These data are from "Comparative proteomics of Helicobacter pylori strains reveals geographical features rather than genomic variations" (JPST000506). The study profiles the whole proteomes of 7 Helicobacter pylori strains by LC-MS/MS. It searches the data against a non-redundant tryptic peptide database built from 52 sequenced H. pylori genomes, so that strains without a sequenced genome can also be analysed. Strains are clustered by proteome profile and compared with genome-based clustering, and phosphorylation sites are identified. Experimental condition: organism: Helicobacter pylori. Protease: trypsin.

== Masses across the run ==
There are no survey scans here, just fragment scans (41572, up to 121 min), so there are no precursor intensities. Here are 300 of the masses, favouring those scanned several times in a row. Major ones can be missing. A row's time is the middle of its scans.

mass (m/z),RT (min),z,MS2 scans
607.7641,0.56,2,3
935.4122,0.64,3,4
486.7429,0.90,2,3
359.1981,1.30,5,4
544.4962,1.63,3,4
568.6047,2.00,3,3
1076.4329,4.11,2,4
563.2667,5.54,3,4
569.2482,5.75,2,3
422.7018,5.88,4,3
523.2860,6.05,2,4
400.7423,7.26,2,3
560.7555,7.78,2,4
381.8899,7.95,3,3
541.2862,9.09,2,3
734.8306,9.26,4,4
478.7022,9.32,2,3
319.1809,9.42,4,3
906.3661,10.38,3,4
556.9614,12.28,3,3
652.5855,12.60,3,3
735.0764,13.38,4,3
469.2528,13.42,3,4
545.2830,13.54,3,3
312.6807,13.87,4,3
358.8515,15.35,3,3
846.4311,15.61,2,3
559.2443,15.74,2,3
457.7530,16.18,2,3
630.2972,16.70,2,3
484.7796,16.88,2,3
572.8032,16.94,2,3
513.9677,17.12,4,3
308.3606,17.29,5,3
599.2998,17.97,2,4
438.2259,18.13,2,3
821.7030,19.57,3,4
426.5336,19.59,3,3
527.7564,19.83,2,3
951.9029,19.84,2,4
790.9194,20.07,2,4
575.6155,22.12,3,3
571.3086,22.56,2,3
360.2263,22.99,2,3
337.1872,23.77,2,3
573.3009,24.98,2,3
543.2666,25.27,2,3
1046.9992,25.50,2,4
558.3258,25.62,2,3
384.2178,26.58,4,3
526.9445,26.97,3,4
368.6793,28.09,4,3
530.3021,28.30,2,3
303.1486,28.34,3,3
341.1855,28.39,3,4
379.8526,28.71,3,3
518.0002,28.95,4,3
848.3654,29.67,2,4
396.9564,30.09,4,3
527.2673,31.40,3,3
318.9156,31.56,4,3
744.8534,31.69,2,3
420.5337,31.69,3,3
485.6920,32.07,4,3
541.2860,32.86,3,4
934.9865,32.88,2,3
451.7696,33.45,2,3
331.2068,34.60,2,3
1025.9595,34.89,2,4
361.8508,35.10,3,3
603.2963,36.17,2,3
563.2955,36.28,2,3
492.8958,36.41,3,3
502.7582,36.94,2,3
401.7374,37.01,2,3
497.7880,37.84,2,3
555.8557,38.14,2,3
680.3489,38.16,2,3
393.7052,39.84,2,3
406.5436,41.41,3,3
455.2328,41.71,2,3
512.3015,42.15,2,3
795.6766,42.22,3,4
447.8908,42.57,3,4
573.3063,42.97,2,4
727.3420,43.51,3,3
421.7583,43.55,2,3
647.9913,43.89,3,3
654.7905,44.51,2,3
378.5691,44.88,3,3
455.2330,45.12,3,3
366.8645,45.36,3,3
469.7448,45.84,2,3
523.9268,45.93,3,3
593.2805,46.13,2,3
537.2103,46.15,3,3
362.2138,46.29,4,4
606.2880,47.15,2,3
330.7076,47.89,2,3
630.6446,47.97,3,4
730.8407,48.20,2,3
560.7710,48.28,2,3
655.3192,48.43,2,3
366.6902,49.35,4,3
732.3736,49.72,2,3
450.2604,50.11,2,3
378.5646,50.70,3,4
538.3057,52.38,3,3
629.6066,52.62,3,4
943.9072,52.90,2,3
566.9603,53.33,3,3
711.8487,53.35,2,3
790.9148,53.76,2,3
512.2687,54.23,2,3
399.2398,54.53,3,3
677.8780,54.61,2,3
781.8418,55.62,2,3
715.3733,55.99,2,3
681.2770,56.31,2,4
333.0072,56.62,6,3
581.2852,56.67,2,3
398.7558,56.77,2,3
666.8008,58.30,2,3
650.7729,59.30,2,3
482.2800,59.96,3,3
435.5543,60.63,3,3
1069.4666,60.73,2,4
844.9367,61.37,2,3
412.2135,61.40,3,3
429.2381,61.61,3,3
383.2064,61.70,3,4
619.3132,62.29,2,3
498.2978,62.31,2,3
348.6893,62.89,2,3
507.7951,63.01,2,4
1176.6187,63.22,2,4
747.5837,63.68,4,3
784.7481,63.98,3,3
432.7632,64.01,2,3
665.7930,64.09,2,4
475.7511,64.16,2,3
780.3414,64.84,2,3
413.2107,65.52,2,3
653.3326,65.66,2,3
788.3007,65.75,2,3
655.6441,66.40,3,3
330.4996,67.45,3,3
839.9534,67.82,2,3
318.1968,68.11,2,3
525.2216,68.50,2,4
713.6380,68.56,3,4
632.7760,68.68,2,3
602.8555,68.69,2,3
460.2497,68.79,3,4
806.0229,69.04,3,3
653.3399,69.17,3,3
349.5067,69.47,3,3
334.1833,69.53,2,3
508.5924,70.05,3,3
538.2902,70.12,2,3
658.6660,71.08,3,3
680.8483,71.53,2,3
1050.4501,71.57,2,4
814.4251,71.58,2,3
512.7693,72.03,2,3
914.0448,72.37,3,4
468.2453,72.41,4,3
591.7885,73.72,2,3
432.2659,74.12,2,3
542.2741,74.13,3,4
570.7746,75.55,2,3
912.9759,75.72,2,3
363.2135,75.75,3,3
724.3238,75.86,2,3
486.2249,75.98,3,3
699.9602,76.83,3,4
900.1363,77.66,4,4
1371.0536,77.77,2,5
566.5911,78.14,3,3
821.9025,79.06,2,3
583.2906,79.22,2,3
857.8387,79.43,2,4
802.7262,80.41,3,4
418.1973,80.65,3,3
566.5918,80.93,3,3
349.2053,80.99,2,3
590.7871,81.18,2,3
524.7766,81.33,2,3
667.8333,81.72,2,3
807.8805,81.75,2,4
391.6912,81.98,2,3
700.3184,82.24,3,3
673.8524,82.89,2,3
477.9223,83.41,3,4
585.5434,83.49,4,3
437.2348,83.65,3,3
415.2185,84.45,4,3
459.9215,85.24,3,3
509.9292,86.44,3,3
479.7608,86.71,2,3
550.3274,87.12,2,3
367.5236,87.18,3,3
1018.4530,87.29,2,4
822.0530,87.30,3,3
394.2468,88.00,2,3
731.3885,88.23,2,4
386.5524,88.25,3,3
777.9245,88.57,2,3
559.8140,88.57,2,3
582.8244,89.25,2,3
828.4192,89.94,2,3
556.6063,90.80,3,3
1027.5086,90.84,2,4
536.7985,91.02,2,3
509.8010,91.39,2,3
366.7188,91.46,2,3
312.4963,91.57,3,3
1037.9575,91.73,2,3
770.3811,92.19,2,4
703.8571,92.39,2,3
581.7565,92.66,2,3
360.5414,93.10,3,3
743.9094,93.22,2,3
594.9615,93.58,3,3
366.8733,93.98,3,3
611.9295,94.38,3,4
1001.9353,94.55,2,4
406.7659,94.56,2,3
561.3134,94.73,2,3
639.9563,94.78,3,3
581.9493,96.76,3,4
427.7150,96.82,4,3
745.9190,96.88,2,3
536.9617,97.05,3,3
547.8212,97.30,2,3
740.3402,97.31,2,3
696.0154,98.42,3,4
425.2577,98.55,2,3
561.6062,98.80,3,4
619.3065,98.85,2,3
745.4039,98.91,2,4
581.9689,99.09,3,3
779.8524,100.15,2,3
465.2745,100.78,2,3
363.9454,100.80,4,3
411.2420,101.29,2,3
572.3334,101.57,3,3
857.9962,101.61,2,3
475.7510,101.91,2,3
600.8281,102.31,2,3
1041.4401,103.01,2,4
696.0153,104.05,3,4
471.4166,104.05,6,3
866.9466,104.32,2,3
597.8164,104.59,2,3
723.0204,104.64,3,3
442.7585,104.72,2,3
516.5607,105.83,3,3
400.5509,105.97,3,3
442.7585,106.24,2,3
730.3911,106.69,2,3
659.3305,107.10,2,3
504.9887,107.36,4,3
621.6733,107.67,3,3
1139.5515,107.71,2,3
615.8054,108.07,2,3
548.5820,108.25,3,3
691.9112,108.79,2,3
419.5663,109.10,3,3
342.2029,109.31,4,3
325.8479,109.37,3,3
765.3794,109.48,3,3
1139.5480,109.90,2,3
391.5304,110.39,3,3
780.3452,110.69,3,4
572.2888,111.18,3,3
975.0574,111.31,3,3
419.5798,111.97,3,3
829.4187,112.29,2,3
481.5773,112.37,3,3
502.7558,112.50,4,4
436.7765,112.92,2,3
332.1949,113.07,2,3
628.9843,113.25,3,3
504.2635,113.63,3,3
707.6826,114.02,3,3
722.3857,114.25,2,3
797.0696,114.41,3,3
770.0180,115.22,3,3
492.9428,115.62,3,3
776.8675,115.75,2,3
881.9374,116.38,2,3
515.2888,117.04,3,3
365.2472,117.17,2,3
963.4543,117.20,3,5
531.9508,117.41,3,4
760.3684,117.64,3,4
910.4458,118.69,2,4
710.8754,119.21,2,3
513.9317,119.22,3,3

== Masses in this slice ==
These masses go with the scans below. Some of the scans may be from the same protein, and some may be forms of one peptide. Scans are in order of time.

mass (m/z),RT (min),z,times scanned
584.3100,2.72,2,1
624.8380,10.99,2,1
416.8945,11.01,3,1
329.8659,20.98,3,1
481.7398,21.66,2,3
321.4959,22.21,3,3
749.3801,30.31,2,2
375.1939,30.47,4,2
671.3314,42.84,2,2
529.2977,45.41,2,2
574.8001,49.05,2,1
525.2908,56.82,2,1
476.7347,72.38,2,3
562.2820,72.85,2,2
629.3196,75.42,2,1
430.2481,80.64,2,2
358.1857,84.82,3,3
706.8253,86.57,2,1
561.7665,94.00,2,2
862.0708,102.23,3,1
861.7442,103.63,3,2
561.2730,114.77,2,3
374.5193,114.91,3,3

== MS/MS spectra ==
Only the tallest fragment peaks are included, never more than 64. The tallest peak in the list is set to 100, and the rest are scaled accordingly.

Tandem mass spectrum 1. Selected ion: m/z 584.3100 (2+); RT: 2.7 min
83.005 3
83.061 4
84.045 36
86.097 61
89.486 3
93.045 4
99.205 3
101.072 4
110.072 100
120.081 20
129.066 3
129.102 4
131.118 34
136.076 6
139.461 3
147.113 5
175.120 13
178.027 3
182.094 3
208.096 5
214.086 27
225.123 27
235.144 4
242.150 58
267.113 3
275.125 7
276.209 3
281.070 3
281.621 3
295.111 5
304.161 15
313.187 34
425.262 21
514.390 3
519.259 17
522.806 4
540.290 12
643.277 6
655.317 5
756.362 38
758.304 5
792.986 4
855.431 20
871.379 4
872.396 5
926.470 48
Leading candidate: QLAETNHLNK 90%
Protein: Laminin subunit alpha-2 (DD776_02155, A0A293UN92)
Interpreted peaks:
147.113 → y1
855.431 → y7
926.470 → y8
242.150 → b2
313.187 → b3
129.102 → y1-H2O
225.123 → b2-NH3
101.072 → a1
84.045 → imm. E-H2O
86.097 → imm. L/I
110.072 → imm. H

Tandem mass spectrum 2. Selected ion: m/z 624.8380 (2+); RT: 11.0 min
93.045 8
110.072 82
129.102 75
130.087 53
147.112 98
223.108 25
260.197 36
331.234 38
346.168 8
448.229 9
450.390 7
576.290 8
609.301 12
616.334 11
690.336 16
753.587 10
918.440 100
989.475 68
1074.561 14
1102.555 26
Leading candidate: RYQQGGIDALK 99%
Protein: Helix-turn-helix domain-containing protein (HG562_01160, A0AAE7TRZ8)
Interpreted peaks:
147.112 → y1
260.197 → y2
331.234 → y3
448.229 → b3
576.290 → b4
690.336 → b6
918.440 → b8
989.475 → b9
1102.555 → b10
129.102 → y1-H2O
130.087 → y1-NH3
1074.561 → y10-H2O

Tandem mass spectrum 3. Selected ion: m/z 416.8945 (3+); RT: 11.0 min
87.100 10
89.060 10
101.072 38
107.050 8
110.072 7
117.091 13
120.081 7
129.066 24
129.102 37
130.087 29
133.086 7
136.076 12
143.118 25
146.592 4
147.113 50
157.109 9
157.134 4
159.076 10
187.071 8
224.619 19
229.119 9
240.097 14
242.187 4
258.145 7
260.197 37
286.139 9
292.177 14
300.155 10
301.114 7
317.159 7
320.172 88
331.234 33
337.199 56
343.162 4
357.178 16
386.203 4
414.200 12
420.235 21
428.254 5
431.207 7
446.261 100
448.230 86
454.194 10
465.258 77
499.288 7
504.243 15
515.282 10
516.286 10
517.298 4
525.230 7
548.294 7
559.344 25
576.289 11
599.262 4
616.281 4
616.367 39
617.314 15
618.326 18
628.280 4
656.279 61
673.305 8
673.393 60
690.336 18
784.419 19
Same neutral mass as scan 2, at another charge and at about the same time. The peaks in common include scan 2's b3, b4, b6, y1, y2 and y3.
Leading candidate: RYQQGGIDALK 99%
Protein: Helix-turn-helix domain-containing protein (HG562_01160, A0AAE7TRZ8)
Interpreted peaks:
147.113 → y1
260.197 → y2
331.234 → y3
446.261 → y4
559.344 → y5
616.367 → y6
673.393 → y7
337.199 → y7 2+
465.258 → y9 2+
320.172 → b2
448.230 → b3
224.619 → b3 2+
576.289 → b4
317.159 → b5 2+
690.336 → b6
129.102 → y1-H2O
130.087 → y1-NH3
242.187 → y2-H2O
428.254 → y4-H2O
784.419 → y8-NH3
431.207 → b3-NH3
616.281 → b5-NH3
673.305 → b6-NH3
292.177 → a2
420.235 → a3
548.294 → a4
159.076 → int(DA-CO)
187.071 → int(DA)
229.119 → int(ID)
286.139 → int(GID)
300.155 → int(IDA)
343.162 → int(GGID)
357.178 → int(GIDA)
101.072 → imm. Q
136.076 → imm. Y

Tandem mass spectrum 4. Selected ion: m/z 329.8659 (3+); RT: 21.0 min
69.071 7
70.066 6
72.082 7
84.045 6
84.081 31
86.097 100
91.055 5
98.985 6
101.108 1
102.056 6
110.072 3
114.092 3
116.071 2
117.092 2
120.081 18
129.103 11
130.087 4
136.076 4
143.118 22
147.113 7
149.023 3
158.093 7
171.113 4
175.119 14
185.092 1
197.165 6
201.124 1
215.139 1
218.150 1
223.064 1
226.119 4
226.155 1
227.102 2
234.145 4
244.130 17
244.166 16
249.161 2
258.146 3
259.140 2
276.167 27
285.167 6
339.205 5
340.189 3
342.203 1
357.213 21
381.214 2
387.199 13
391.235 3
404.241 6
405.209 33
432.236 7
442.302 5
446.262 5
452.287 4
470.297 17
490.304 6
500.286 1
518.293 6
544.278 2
Leading candidate: KDLLIETR 99%
Protein: M3 family oligoendopeptidase (HGK51_02270, A0ABD7CBI4)
Interpreted peaks:
175.119 → y1
276.167 → y2
405.209 → y3
518.293 → y4
244.130 → b2
357.213 → b3
470.297 → b4
158.093 → y1-NH3
259.140 → y2-NH3
387.199 → y3-H2O
500.286 → y4-H2O
226.119 → b2-H2O
227.102 → b2-NH3
339.205 → b3-H2O
340.189 → b3-NH3
452.287 → b4-H2O
101.108 → a1
442.302 → a4
342.203 → int(DLL)
84.045 → imm. E-H2O
84.081 → imm. K-NH3
86.097 → imm. L/I
102.056 → imm. E

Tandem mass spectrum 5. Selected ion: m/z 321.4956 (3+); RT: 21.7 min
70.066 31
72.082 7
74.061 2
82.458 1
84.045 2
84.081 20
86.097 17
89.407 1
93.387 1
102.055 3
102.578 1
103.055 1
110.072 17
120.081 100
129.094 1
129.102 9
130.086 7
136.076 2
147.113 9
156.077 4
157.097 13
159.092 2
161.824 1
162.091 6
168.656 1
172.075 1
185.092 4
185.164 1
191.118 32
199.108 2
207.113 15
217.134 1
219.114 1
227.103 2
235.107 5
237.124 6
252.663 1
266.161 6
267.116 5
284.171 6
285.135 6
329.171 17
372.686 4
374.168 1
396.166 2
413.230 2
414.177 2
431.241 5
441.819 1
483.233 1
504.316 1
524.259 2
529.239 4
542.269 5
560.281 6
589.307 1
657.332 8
Leading candidate: AFSPEFHK 99%
Protein: a variant or close relative of M3 family oligoendopeptidase (HGK51_02270, A0ABD7CBI4)
Interpreted peaks:
147.113 → y1
74.061 → y1 2+
284.171 → y2
431.241 → y3
560.281 → y4
657.332 → y5
329.171 → y5 2+
372.686 → y6 2+
219.114 → b2
129.102 → y1-H2O
130.086 → y1-NH3
266.161 → y2-H2O
413.230 → y3-H2O
542.269 → y4-H2O
191.118 → a2
157.097 → int(SP-CO)
185.092 → int(SP)
199.108 → int(PE-CO)
207.113 → int(FS-CO)
227.103 → int(PE)
235.107 → int(FS)
285.135 → int(FH)
374.168 → int(PEF)
396.166 → int(EFH-H2O)
414.177 → int(EFH)
70.066 → imm. P
84.045 → imm. E-H2O
84.081 → imm. K-NH3
102.055 → imm. E
110.072 → imm. H
120.081 → imm. F

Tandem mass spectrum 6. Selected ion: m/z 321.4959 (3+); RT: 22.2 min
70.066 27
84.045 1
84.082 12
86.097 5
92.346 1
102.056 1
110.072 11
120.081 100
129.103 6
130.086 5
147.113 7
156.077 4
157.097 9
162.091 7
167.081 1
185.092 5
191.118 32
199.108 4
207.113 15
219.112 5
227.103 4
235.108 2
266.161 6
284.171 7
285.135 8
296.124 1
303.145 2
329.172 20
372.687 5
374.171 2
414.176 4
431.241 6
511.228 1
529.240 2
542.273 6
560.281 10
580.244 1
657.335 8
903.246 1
Same precursor as scan 5. The peaks in common include scan 5's b2, y1, y2, y3, y4, y5, y5 2+ and y6 2+.
Leading candidate: AFSPEFHK 99%
Protein: a variant or close relative of M3 family oligoendopeptidase (HGK51_02270, A0ABD7CBI4)
Interpreted peaks:
147.113 → y1
284.171 → y2
431.241 → y3
560.281 → y4
657.335 → y5
329.172 → y5 2+
372.687 → y6 2+
219.112 → b2
129.103 → y1-H2O
130.086 → y1-NH3
266.161 → y2-H2O
542.273 → y4-H2O
191.118 → a2
157.097 → int(SP-CO)
167.081 → int(SP-H2O)
185.092 → int(SP)
199.108 → int(PE-CO)
207.113 → int(FS-CO)
227.103 → int(PE)
235.108 → int(FS)
285.135 → int(FH)
374.171 → int(PEF)
414.176 → int(EFH)
511.228 → int(PEFH)
70.066 → imm. P
84.045 → imm. E-H2O
84.082 → imm. K-NH3
102.056 → imm. E
110.072 → imm. H
120.081 → imm. F

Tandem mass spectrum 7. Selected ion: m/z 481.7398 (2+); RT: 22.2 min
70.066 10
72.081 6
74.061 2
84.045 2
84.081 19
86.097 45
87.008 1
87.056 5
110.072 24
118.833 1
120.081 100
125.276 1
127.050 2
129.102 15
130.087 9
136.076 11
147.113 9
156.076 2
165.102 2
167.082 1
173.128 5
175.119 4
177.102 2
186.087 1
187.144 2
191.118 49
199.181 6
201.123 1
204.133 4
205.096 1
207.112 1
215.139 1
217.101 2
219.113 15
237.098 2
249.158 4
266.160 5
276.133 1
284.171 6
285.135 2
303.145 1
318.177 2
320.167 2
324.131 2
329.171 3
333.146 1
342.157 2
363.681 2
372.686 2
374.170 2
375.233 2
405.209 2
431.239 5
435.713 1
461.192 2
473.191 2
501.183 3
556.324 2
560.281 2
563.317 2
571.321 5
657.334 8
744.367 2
Same neutral mass as scan 5, at another charge. Recurring here: scan 5's b2, y1, y2, y3, y4, y5, y5 2+ and y6 2+.
Leading candidate: AFSPEFHK 99%
Protein: a variant or close relative of M3 family oligoendopeptidase (HGK51_02270, A0ABD7CBI4)
Interpreted peaks:
147.113 → y1
284.171 → y2
431.239 → y3
560.281 → y4
657.334 → y5
329.171 → y5 2+
744.367 → y6
372.686 → y6 2+
219.113 → b2
129.102 → y1-H2O
130.087 → y1-NH3
266.160 → y2-H2O
320.167 → y5-H2O 2+
363.681 → y6-H2O 2+
191.118 → a2
285.135 → int(FH)
374.170 → int(PEF)
70.066 → imm. P
84.045 → imm. E-H2O
84.081 → imm. K-NH3
110.072 → imm. H
120.081 → imm. F

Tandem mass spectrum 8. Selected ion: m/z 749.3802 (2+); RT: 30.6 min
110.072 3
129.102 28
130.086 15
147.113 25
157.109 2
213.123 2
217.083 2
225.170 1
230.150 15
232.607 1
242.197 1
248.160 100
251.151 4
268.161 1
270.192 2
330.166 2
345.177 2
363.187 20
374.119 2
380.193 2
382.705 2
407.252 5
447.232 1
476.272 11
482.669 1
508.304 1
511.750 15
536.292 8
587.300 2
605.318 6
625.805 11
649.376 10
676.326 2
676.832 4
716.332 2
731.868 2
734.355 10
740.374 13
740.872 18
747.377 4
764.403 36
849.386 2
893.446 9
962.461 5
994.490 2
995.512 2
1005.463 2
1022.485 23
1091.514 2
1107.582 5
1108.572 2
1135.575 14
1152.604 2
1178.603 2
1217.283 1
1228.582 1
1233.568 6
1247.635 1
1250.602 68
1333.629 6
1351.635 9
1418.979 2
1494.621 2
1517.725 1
Leading candidate: RIHEIDEELDTK 99%
Protein: M3 family oligoendopeptidase (HGK51_02270, A0ABD7CBI4)
Interpreted peaks:
147.113 → y1
248.160 → y2
363.187 → y3
476.272 → y4
605.318 → y5
734.355 → y6
849.386 → y7
962.461 → y8
1091.514 → y9
1228.582 → y10
270.192 → b2
407.252 → b3
536.292 → b4
649.376 → b5
764.403 → b6
382.705 → b6 2+
893.446 → b7
447.232 → b7 2+
1022.485 → b8
511.750 → b8 2+
1135.575 → b9
1250.602 → b10
625.805 → b10 2+
1351.635 → b11
676.326 → b11 2+
129.102 → y1-H2O
130.086 → y1-NH3
230.150 → y2-H2O
345.177 → y3-H2O
587.300 → y5-H2O
747.377 → b6-NH3
1005.463 → b8-NH3
1233.568 → b10-NH3
1333.629 → b11-H2O
242.197 → a2
994.490 → a8
1107.582 → a9
740.374 → precursor-H2O 2+
740.872 → precursor-NH3 2+
217.083 → int(DT)
251.151 → int(IH)
330.166 → int(LDT)
374.119 → int(DEE)
380.193 → int(IHE)
110.072 → imm. H

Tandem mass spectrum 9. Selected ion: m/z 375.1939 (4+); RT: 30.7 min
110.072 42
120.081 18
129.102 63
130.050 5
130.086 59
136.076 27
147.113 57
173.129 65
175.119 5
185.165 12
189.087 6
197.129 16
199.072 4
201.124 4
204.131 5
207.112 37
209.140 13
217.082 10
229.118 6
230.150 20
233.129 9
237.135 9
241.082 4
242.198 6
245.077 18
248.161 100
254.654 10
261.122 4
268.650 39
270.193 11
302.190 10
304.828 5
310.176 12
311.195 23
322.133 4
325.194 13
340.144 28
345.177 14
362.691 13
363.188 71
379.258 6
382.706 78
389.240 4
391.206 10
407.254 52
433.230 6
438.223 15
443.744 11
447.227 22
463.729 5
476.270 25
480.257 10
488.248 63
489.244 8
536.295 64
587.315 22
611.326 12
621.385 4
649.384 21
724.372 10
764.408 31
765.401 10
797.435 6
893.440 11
The same neutral mass as scan 8, at another charge and at about the same time. Recurring here: that scan's b6, b6 2+, b7, b7 2+, y1, y2, y3 and y4.
Leading candidate: RIHEIDEELDTK 99%
Protein: M3 family oligoendopeptidase (HGK51_02270, A0ABD7CBI4)
Interpreted peaks:
147.113 → y1
248.161 → y2
363.188 → y3
476.270 → y4
270.193 → b2
407.254 → b3
204.131 → b3 2+
536.295 → b4
268.650 → b4 2+
649.384 → b5
325.194 → b5 2+
764.408 → b6
382.706 → b6 2+
893.440 → b7
447.227 → b7 2+
129.102 → y1-H2O
130.086 → y1-NH3
230.150 → y2-H2O
345.177 → y3-H2O
389.240 → b3-H2O
438.223 → b7-H2O 2+
242.198 → a2
379.258 → a3
621.385 → a5
189.087 → int(DT-CO)
199.072 → int(DT-H2O)
201.124 → int(ID-CO)
217.082 → int(DT)
229.118 → int(ID)
245.077 → int(DE)
110.072 → imm. H

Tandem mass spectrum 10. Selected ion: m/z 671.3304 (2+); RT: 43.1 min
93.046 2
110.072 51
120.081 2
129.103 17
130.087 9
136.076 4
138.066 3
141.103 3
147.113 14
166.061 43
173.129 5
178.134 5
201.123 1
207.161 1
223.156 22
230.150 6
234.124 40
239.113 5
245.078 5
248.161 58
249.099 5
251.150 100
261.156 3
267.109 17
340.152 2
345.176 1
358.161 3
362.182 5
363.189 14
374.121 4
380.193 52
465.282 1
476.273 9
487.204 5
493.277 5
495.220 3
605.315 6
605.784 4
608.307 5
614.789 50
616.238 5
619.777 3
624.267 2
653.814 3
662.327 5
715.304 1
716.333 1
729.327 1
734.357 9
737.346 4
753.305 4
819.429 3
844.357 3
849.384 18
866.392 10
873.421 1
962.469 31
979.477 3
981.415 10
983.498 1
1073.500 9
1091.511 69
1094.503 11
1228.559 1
Compared with scan 8, the neutral mass is about 156.10 Da lighter. Recurring here: scan 8's y3, y4, y5, y6, y7, y8, y9 and y10. Moved by the same mass: that scan's b3 to 251.150 (b2 here), b4 to 380.193 (b3 here), b5 to 493.277 (b4 here), b6 to 608.307 (b5 here), b7 to 737.346 (b6 here).
Leading candidate: IHEIDEELDTK 99%
Protein: M3 family oligoendopeptidase (HGK51_02270, A0ABD7CBI4)
Interpreted peaks:
147.113 → y1
248.161 → y2
363.189 → y3
476.273 → y4
605.315 → y5
734.357 → y6
849.384 → y7
962.469 → y8
1091.511 → y9
1228.559 → y10
614.789 → y10 2+
251.150 → b2
380.193 → b3
493.277 → b4
608.307 → b5
737.346 → b6
866.392 → b7
979.477 → b8
1094.503 → b9
129.103 → y1-H2O
130.087 → y1-NH3
230.150 → y2-H2O
345.176 → y3-H2O
1073.500 → y9-H2O
605.784 → y10-H2O 2+
362.182 → b3-H2O
223.156 → a2
465.282 → a4
662.327 → precursor-H2O 2+
239.113 → int(HE-CO)
245.078 → int(DE)
249.099 → int(HE-H2O)
267.109 → int(HE)
340.152 → int(EID-H2O)
358.161 → int(EID)
374.121 → int(DEE)
487.204 → int(EIDE)
495.220 → int(HEID)
110.072 → imm. H

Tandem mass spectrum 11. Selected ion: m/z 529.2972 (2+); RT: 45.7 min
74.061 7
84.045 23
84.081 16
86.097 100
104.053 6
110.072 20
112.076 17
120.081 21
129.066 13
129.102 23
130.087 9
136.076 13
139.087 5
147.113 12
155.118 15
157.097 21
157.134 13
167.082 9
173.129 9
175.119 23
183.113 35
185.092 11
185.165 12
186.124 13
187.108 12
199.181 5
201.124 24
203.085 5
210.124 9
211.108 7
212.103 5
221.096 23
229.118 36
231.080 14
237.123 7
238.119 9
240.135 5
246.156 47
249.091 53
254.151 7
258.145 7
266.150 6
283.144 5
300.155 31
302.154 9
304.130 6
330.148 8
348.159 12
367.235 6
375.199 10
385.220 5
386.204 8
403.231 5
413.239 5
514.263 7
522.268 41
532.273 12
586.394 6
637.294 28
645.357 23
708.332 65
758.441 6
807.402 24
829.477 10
Leading candidate: IDALLEQQK 99%
Protein: Helix-turn-helix domain-containing protein (HG562_01160, A0AAE7TRZ8)
Interpreted peaks:
147.113 → y1
403.231 → y3
532.273 → y4
645.357 → y5
758.441 → y6
829.477 → y7
229.118 → b2
300.155 → b3
413.239 → b4
129.102 → y1-H2O
130.087 → y1-NH3
258.145 → y2-NH3
385.220 → y3-H2O
386.204 → y3-NH3
514.263 → y4-H2O
211.108 → b2-H2O
201.124 → a2
84.045 → imm. E-H2O
84.081 → imm. K-NH3
86.097 → imm. L/I
Apparently also in the isolation window: M[+15.9949]TVADFEAR/2 at m/z 528.25, with y1 175.119, y2 246.156, b2 249.091, b3 348.159, y3 375.199, y4 522.268, y5 637.294, y6 708.332, y7 807.402

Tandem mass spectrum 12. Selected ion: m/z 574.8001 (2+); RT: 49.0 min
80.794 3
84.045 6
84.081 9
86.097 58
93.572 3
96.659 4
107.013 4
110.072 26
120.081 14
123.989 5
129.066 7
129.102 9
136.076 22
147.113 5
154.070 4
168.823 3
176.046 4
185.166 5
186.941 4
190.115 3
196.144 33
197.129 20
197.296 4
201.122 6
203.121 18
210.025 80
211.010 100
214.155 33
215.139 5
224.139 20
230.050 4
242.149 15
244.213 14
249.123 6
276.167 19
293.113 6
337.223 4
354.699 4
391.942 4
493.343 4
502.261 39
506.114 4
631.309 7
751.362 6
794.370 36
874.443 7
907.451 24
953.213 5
Leading candidate: QIIYEPETR 99%
Protein: AAA+ ATPase domain-containing protein (B1GYJ2)
Interpreted peaks:
276.167 → y2
502.261 → y4
631.309 → y5
794.370 → y6
907.451 → y7
242.149 → b2
224.139 → b2-H2O
337.223 → b3-H2O
214.155 → a2
84.045 → imm. E-H2O
86.097 → imm. L/I
136.076 → imm. Y

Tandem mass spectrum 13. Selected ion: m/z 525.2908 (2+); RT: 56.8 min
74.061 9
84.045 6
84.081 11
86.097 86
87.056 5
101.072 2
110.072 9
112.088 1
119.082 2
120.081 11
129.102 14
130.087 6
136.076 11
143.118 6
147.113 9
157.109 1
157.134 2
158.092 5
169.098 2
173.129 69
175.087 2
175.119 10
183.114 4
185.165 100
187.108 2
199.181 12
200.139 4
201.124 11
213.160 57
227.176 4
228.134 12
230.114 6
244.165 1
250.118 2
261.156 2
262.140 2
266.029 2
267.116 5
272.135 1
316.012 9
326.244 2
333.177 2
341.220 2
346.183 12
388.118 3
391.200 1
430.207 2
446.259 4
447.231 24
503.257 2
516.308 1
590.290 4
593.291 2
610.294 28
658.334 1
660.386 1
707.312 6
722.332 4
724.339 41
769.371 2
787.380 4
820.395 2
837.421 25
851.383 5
Leading candidate: VLLNYTGNR 99%
Protein: M3 family oligoendopeptidase (HGK51_02270, A0ABD7CBI4)
Interpreted peaks:
175.119 → y1
346.183 → y3
447.231 → y4
610.294 → y5
724.339 → y6
837.421 → y7
213.160 → b2
326.244 → b3
157.109 → y1-H2O
158.092 → y1-NH3
272.135 → y2-NH3
430.207 → y4-NH3
707.312 → y6-NH3
820.395 → y7-NH3
185.165 → a2
199.181 → int(LL-CO)
200.139 → int(LN-CO)
227.176 → int(LL)
228.134 → int(LN)
341.220 → int(LLN)
391.200 → int(LNY)
74.061 → imm. T
86.097 → imm. L/I
87.056 → imm. N
112.088 → imm. R-NH3
136.076 → imm. Y

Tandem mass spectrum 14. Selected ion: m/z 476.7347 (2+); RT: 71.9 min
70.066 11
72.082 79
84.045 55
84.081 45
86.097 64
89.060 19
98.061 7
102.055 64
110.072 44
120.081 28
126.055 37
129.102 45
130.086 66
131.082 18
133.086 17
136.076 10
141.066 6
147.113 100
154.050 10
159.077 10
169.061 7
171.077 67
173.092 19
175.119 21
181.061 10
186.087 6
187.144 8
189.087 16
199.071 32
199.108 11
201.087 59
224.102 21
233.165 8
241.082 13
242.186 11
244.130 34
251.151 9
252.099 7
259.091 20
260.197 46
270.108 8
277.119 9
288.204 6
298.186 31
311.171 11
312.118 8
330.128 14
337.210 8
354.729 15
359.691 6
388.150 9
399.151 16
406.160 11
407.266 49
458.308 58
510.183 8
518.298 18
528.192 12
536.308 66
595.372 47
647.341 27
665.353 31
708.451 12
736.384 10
Leading candidate: ESAEEFLK 99%
Protein: M3 family oligoendopeptidase (HGK51_02270, A0ABD7CBI4)
Interpreted peaks:
147.113 → y1
260.197 → y2
407.266 → y3
536.308 → y4
665.353 → y5
736.384 → y6
129.102 → y1-H2O
130.086 → y1-NH3
242.186 → y2-H2O
518.298 → y4-H2O
647.341 → y5-H2O
359.691 → y6-H2O 2+
199.071 → b2-H2O
270.108 → b3-H2O
399.151 → b4-H2O
528.192 → b5-H2O
102.055 → a1
189.087 → a2
312.118 → int(AEE-H2O)
330.128 → int(AEE)
388.150 → int(EEF-H2O)
406.160 → int(EEF)
84.045 → imm. E-H2O
84.081 → imm. K-NH3
86.097 → imm. L/I
120.081 → imm. F

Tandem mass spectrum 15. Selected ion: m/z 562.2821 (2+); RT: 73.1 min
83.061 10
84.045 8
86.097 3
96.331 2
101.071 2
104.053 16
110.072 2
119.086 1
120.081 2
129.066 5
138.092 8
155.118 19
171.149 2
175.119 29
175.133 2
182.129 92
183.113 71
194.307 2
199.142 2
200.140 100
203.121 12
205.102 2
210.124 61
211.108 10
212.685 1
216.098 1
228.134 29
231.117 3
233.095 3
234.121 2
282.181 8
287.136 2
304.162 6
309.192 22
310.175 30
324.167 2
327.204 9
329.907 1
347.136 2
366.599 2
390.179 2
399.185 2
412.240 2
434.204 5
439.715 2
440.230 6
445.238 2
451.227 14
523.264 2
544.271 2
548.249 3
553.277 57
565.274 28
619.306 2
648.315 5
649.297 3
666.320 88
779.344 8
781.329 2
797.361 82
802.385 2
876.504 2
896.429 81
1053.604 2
Leading candidate: QVVMTNFER 99%
Protein: M3 family oligoendopeptidase (HGK51_02270, A0ABD7CBI4)
Interpreted peaks:
175.119 → y1
304.162 → y2
451.227 → y3
565.274 → y4
666.320 → y5
797.361 → y6
399.185 → y6 2+
896.429 → y7
228.134 → b2
327.204 → b3
287.136 → y2-NH3
434.204 → y3-NH3
548.249 → y4-NH3
648.315 → y5-H2O
649.297 → y5-NH3
779.344 → y6-H2O
390.179 → y6-H2O 2+
439.715 → y7-H2O 2+
210.124 → b2-H2O
211.108 → b2-NH3
309.192 → b3-H2O
310.175 → b3-NH3
440.230 → b4-H2O
802.385 → b7-H2O
101.071 → a1
200.140 → a2
553.277 → precursor-H2O 2+
171.149 → int(VV-CO)
199.142 → int(VV)
203.121 → int(VM-CO)
205.102 → int(MT-CO)
216.098 → int(TN)
231.117 → int(VM)
233.095 → int(MT)
347.136 → int(MTN)
84.045 → imm. E-H2O
104.053 → imm. M
120.081 → imm. F

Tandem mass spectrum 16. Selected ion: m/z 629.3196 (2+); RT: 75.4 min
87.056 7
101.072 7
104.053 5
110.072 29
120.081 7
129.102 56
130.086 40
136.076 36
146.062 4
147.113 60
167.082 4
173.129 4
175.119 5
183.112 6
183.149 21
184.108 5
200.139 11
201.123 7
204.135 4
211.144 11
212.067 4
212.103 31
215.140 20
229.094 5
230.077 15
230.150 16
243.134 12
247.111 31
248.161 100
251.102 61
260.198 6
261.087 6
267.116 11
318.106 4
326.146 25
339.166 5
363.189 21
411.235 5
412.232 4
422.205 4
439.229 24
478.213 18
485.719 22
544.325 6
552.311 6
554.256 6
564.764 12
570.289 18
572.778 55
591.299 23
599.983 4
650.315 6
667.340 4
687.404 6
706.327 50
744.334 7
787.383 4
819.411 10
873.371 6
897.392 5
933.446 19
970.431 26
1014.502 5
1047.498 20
Leading candidate: LPNNIDIDDTK 99%
Protein: Laminin subunit alpha-2 (DD776_02155, A0A293UN92)
Interpreted peaks:
147.113 → y1
248.161 → y2
363.189 → y3
478.213 → y4
591.299 → y5
706.327 → y6
819.411 → y7
933.446 → y8
1047.498 → y9
572.778 → y10 2+
211.144 → b2
439.229 → b4
552.311 → b5
667.340 → b6
129.102 → y1-H2O
130.086 → y1-NH3
230.150 → y2-H2O
422.205 → b4-NH3
650.315 → b6-NH3
183.149 → a2
411.235 → a4
184.108 → int(PN-CO)
212.103 → int(PN)
229.094 → int(NN)
326.146 → int(PNN)
554.256 → int(PNNID)
87.056 → imm. N

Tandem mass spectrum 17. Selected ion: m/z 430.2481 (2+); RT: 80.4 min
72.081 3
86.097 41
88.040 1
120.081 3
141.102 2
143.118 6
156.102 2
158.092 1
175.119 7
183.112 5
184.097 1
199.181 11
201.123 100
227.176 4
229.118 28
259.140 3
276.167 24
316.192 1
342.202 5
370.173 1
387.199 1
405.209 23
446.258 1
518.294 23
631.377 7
Relative to scan 4, this peptide measures about 128.09 Da lighter. The peaks in common include scan 4's y1, y2, y3 and y4. Shifted by that mass: scan 4's b3 to 229.118 (b2 here), b4 to 342.202 (b3 here).
Leading candidate: DLLIETR 99%
Protein: M3 family oligoendopeptidase (HGK51_02270, A0ABD7CBI4)
Interpreted peaks:
175.119 → y1
276.167 → y2
405.209 → y3
518.294 → y4
631.377 → y5
316.192 → y5 2+
229.118 → b2
342.202 → b3
158.092 → y1-NH3
259.140 → y2-NH3
387.199 → y3-H2O
88.040 → a1
201.123 → a2
199.181 → int(LL-CO)
227.176 → int(LL)
86.097 → imm. L/I

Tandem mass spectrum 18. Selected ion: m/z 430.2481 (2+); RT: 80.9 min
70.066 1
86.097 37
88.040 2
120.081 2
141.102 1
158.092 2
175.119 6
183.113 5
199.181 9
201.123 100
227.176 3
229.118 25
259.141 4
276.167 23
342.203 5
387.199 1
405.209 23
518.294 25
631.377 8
Same precursor as scan 17. Recurring here: scan 17's b2, b3, y1, y2, y3, y4 and y5.
Leading candidate: DLLIETR 99%
Protein: M3 family oligoendopeptidase (HGK51_02270, A0ABD7CBI4)
Interpreted peaks:
175.119 → y1
276.167 → y2
405.209 → y3
518.294 → y4
631.377 → y5
229.118 → b2
342.203 → b3
158.092 → y1-NH3
259.141 → y2-NH3
387.199 → y3-H2O
88.040 → a1
201.123 → a2
199.181 → int(LL-CO)
227.176 → int(LL)
86.097 → imm. L/I

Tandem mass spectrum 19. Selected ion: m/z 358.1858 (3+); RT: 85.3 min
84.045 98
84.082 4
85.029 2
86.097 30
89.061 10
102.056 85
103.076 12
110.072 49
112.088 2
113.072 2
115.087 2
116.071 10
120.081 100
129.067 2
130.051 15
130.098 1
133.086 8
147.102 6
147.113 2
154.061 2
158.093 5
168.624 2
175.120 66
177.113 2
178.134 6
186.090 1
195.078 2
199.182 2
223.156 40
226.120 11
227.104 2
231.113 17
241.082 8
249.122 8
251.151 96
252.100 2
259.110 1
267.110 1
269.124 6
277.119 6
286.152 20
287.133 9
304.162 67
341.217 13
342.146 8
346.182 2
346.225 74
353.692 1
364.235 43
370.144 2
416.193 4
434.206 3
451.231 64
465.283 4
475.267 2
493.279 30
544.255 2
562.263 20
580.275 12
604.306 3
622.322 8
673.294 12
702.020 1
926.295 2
Leading candidate: HLLEEFER 99%
Protein: M3 family oligoendopeptidase (HGK51_02270, A0ABD7CBI4)
Interpreted peaks:
175.120 → y1
304.162 → y2
451.231 → y3
226.120 → y3 2+
580.275 → y4
251.151 → b2
364.235 → b3
493.279 → b4
622.322 → b5
158.093 → y1-NH3
286.152 → y2-H2O
287.133 → y2-NH3
434.206 → y3-NH3
562.263 → y4-H2O
346.225 → b3-H2O
475.267 → b4-H2O
604.306 → b5-H2O
223.156 → a2
465.283 → a4
249.122 → int(EF-CO)
259.110 → int(EF-H2O)
277.119 → int(EF)
84.045 → imm. E-H2O
86.097 → imm. L/I
102.056 → imm. E
110.072 → imm. H
112.088 → imm. R-NH3
120.081 → imm. F

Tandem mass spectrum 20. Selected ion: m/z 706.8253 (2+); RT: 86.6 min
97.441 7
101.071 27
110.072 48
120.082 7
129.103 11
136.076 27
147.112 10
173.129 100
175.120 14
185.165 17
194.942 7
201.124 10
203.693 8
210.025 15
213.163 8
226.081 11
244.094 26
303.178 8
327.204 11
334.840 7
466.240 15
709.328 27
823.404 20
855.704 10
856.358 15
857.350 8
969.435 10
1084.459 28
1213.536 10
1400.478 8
Leading candidate: SIQDLM[+15.9949]QDYQR 99%
Protein: Sec-independent protein translocase protein TatB homolog (BB413_02520, A0A2A6XEF6)
Interpreted peaks:
175.120 → y1
303.178 → y2
466.240 → y3
709.328 → y5
856.358 → y6
969.435 → y7
1084.459 → y8
201.124 → b2
173.129 → a2
244.094 → int(QD)
101.071 → imm. Q
136.076 → imm. Y

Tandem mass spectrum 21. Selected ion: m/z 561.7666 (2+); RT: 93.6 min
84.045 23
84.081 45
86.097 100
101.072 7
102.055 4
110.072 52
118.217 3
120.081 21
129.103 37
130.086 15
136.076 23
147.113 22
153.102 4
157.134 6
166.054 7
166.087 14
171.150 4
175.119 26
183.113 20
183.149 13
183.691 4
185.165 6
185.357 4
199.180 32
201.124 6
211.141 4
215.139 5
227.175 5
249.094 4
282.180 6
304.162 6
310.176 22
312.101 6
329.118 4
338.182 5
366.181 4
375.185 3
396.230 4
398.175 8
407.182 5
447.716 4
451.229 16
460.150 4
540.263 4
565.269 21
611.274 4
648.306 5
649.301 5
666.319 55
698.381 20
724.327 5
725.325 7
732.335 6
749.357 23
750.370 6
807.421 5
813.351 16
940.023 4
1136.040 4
Relative to scan 15, this peptide measures about 1.03 Da lighter. The peaks in common include scan 15's y1, y2, y3, y4 and y5.
Leading candidate: [-17.0265]-QVVM[+15.9949]TNFER 99%
Protein: M3 family oligoendopeptidase (HGK51_02270, A0ABD7CBI4)
Interpreted peaks:
175.119 → y1
304.162 → y2
451.229 → y3
565.269 → y4
666.319 → y5
813.351 → y6
407.182 → y6 2+
310.176 → b3
648.306 → y5-H2O
649.301 → y5-NH3
749.357 → y6-CH4SO
375.185 → y6-CH4SO 2+
398.175 → y6-H2O 2+
447.716 → y7-H2O 2+
84.045 → a1
183.113 → a2
282.180 → a3
101.072 → imm. Q
102.055 → imm. E
120.081 → imm. F

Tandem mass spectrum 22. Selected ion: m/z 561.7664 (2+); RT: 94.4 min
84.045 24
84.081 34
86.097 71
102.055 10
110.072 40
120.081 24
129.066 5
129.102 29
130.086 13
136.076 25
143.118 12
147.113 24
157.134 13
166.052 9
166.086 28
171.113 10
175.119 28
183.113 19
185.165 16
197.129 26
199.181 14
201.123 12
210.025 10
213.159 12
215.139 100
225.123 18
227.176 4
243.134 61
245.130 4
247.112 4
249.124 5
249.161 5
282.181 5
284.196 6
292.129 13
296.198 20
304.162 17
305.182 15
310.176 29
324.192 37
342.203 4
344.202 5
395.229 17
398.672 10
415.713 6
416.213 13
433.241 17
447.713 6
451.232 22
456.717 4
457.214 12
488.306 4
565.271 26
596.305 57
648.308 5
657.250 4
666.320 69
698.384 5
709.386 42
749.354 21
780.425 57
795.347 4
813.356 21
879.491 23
The same precursor as scan 21. Recurring here: scan 21's b3, y1, y2, y3, y4, y5 and y6.
Leading candidate: [-17.0265]-QVVM[+15.9949]TNFER 99%
Protein: M3 family oligoendopeptidase (HGK51_02270, A0ABD7CBI4)
Interpreted peaks:
175.119 → y1
304.162 → y2
451.232 → y3
565.271 → y4
666.320 → y5
813.356 → y6
456.717 → y7 2+
310.176 → b3
457.214 → b4
648.308 → y5-H2O
749.354 → y6-CH4SO
795.347 → y6-H2O
398.672 → y6-NH3 2+
447.713 → y7-H2O 2+
84.045 → a1
183.113 → a2
282.181 → a3
102.055 → imm. E
120.081 → imm. F
Apparently also in the isolation window: ELVALYQSAK/2 at m/z 561.31, with y1 147.113, b2 243.134, y3 305.182, b3 342.203, y4 433.241, y5 596.305, y6 709.386, y7 780.425, y8 879.491

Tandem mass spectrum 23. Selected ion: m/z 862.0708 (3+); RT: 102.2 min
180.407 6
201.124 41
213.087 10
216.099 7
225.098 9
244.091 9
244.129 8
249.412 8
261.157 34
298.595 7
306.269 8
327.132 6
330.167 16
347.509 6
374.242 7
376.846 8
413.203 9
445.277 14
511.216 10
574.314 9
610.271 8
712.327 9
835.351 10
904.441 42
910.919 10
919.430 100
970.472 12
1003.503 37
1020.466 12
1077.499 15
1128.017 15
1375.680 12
Leading candidate: SLETNTTPN[+0.9840]HLNEEVSNEEALNK 45%; or SLETNTTPNHLN[+0.9840]EEVSNEEALNK 45%
Protein: Sec-independent protein translocase protein TatB homolog (BB413_02520, A0A2A6XEF6)
Interpreted peaks under the best match:
261.157 → y2
374.242 → y3
445.277 → y4
574.314 → y5
904.441 → y8
1003.503 → y9
919.430 → y16 2+
1020.466 → y18 2+
1077.499 → y19 2+
1128.017 → y20 2+
201.124 → b2
330.167 → b3
244.129 → y2-NH3
910.919 → y16-NH3 2+
413.203 → b4-H2O
213.087 → int(PN[+0.9840])
216.099 → int(TN)
244.091 → int(NE)

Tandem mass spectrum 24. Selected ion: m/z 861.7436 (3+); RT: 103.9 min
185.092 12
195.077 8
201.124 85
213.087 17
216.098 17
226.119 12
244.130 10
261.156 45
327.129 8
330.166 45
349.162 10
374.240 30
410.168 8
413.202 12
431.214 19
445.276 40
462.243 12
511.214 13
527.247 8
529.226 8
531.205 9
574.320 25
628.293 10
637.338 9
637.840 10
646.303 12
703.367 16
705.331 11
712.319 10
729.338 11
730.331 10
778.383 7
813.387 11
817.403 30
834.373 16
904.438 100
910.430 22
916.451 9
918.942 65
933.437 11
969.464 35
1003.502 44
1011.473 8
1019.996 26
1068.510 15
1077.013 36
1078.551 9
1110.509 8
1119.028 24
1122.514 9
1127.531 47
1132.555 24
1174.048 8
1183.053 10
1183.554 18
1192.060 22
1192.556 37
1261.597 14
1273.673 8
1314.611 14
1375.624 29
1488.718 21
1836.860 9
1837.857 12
Leading candidate: SLETNTTPNHLNEEVSNEEALNK 99%
Protein: Sec-independent protein translocase protein TatB homolog (BB413_02520, A0A2A6XEF6)
Interpreted peaks:
261.156 → y2
374.240 → y3
445.276 → y4
574.320 → y5
703.367 → y6
817.403 → y7
904.438 → y8
1003.502 → y9
1132.555 → y10
1261.597 → y11
1375.624 → y12
1488.718 → y13
813.387 → y14 2+
1836.860 → y16
918.942 → y16 2+
969.464 → y17 2+
1019.996 → y18 2+
1077.013 → y19 2+
1127.531 → y20 2+
1192.060 → y21 2+
201.124 → b2
330.166 → b3
431.214 → b4
646.303 → b6
244.130 → y2-NH3
910.430 → y16-NH3 2+
1011.473 → y18-NH3 2+
1068.510 → y19-NH3 2+
1119.028 → y20-NH3 2+
1183.053 → y21-H2O 2+
1183.554 → y21-NH3 2+
413.202 → b4-H2O
527.247 → b5-H2O
628.293 → b6-H2O
729.338 → b7-H2O
730.331 → b7-NH3
216.098 → int(TN)
349.162 → int(PNH)
462.243 → int(PNHL)
705.331 → int(PNHLNE)
1192.556 → y21 2+ isotope
1837.857 → y16 isotope

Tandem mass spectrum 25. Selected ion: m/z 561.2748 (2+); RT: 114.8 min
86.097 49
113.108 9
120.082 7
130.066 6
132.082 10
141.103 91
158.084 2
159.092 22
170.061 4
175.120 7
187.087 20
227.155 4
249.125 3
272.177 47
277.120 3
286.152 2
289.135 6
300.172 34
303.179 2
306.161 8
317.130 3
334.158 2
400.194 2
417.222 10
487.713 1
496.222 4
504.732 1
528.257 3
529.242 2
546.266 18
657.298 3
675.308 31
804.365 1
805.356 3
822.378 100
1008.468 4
Leading candidate: IWFEENQR 99%
Protein: M3 family oligoendopeptidase (HGK51_02270, A0ABD7CBI4)
Interpreted peaks:
175.120 → y1
303.179 → y2
417.222 → y3
546.266 → y4
675.308 → y5
822.378 → y6
504.732 → y7 2+
300.172 → b2
286.152 → y2-NH3
400.194 → y3-NH3
528.257 → y4-H2O
529.242 → y4-NH3
657.298 → y5-H2O
804.365 → y6-H2O
805.356 → y6-NH3
496.222 → y7-NH3 2+
272.177 → a2
249.125 → int(FE-CO)
277.120 → int(FE)
306.161 → int(WF-CO)
334.158 → int(WF)
86.097 → imm. L/I
120.082 → imm. F
159.092 → imm. W

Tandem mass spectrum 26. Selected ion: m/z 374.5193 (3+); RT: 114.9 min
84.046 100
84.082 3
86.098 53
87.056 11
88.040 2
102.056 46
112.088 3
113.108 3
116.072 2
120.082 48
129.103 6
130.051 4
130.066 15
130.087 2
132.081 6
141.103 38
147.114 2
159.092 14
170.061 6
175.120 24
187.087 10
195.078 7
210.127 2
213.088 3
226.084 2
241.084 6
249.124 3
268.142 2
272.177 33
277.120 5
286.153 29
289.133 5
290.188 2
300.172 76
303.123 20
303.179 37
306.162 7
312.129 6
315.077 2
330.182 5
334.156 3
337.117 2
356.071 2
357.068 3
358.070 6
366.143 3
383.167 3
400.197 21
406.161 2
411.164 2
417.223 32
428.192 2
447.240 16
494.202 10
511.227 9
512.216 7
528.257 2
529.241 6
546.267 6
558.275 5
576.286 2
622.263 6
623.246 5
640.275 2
Same neutral mass as scan 25, in a different charge state and at about the same time. Shared peaks include that scan's b2, y1, y2, y3 and y4.
Leading candidate: IWFEENQR 90%
Protein: M3 family oligoendopeptidase (HGK51_02270, A0ABD7CBI4)
Interpreted peaks:
175.120 → y1
303.179 → y2
417.223 → y3
546.267 → y4
300.172 → b2
447.240 → b3
576.286 → b4
286.153 → y2-NH3
400.197 → y3-NH3
528.257 → y4-H2O
529.241 → y4-NH3
558.275 → b4-H2O
272.177 → a2
249.124 → int(FE-CO)
277.120 → int(FE)
306.162 → int(WF-CO)
334.156 → int(WF)
406.161 → int(FEE)
84.046 → imm. E-H2O
86.098 → imm. L/I
87.056 → imm. N
102.056 → imm. E
112.088 → imm. R-NH3
120.082 → imm. F
159.092 → imm. W

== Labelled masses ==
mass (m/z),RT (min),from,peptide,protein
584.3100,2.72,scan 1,QLAETNHLNK,Laminin subunit alpha-2 (A0A293UN92)
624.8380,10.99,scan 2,RYQQGGIDALK,Helix-turn-helix domain-containing protein (A0AAE7TRZ8)
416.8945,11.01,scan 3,RYQQGGIDALK,Helix-turn-helix domain-containing protein (A0AAE7TRZ8)
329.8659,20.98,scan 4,KDLLIETR,M3 family oligoendopeptidase (A0ABD7CBI4)
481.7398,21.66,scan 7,AFSPEFHK,a variant or close relative of M3 family oligoendopeptidase (A0ABD7CBI4)
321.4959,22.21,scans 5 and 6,AFSPEFHK,a variant or close relative of M3 family oligoendopeptidase (A0ABD7CBI4)
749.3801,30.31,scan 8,RIHEIDEELDTK,M3 family oligoendopeptidase (A0ABD7CBI4)
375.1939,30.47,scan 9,RIHEIDEELDTK,M3 family oligoendopeptidase (A0ABD7CBI4)
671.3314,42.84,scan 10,IHEIDEELDTK,M3 family oligoendopeptidase (A0ABD7CBI4)
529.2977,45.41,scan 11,IDALLEQQK,Helix-turn-helix domain-containing protein (A0AAE7TRZ8)
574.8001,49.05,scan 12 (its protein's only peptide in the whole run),QIIYEPETR,AAA+ ATPase domain-containing protein (B1GYJ2) (rests on one peptide)
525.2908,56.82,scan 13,VLLNYTGNR,M3 family oligoendopeptidase (A0ABD7CBI4)
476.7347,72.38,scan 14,ESAEEFLK,M3 family oligoendopeptidase (A0ABD7CBI4)
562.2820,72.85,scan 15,QVVMTNFER,M3 family oligoendopeptidase (A0ABD7CBI4)
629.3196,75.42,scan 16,LPNNIDIDDTK,Laminin subunit alpha-2 (A0A293UN92)
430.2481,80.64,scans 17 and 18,DLLIETR,M3 family oligoendopeptidase (A0ABD7CBI4)
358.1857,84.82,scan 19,HLLEEFER,M3 family oligoendopeptidase (A0ABD7CBI4)
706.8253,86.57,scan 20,SIQDLM[+15.9949]QDYQR,Sec-independent protein translocase protein TatB homolog (A0A2A6XEF6)
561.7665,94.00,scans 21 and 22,[-17.0265]-QVVM[+15.9949]TNFER,M3 family oligoendopeptidase (A0ABD7CBI4)
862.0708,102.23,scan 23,SLETNTTPN[+0.9840]HLNEEVSNEEALNK (site uncertain),Sec-independent protein translocase protein TatB homolog (A0A2A6XEF6)
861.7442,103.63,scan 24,SLETNTTPNHLNEEVSNEEALNK,Sec-independent protein translocase protein TatB homolog (A0A2A6XEF6)
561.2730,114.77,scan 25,IWFEENQR,M3 family oligoendopeptidase (A0ABD7CBI4)
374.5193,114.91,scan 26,IWFEENQR,M3 family oligoendopeptidase (A0ABD7CBI4)

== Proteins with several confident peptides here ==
- Scans 1 and 16: 2 peptides of Laminin subunit alpha-2 (DD776_02155, A0A293UN92). These scans cover residues 122-132 and 158-167 of its 201 residues.
- Scans 2, 3 and 11: 2 peptides of Helix-turn-helix domain-containing protein (HG562_01160, A0AAE7TRZ8). These scans cover residues 12-20 and 133-143 of its 153 residues.
- Scans 4, 5, 6, 7, 8, 9, 10, 13, 14, 15, 17, 18, 19, 21, 22, 25 and 26: 10 peptides of M3 family oligoendopeptidase (HGK51_02270, A0ABD7CBI4) or of its close relatives.
- Scans 20, 23 and 24: 2 peptides of Sec-independent protein translocase protein TatB homolog (BB413_02520, A0A2A6XEF6). These scans cover residues 98-131 of its 160 residues.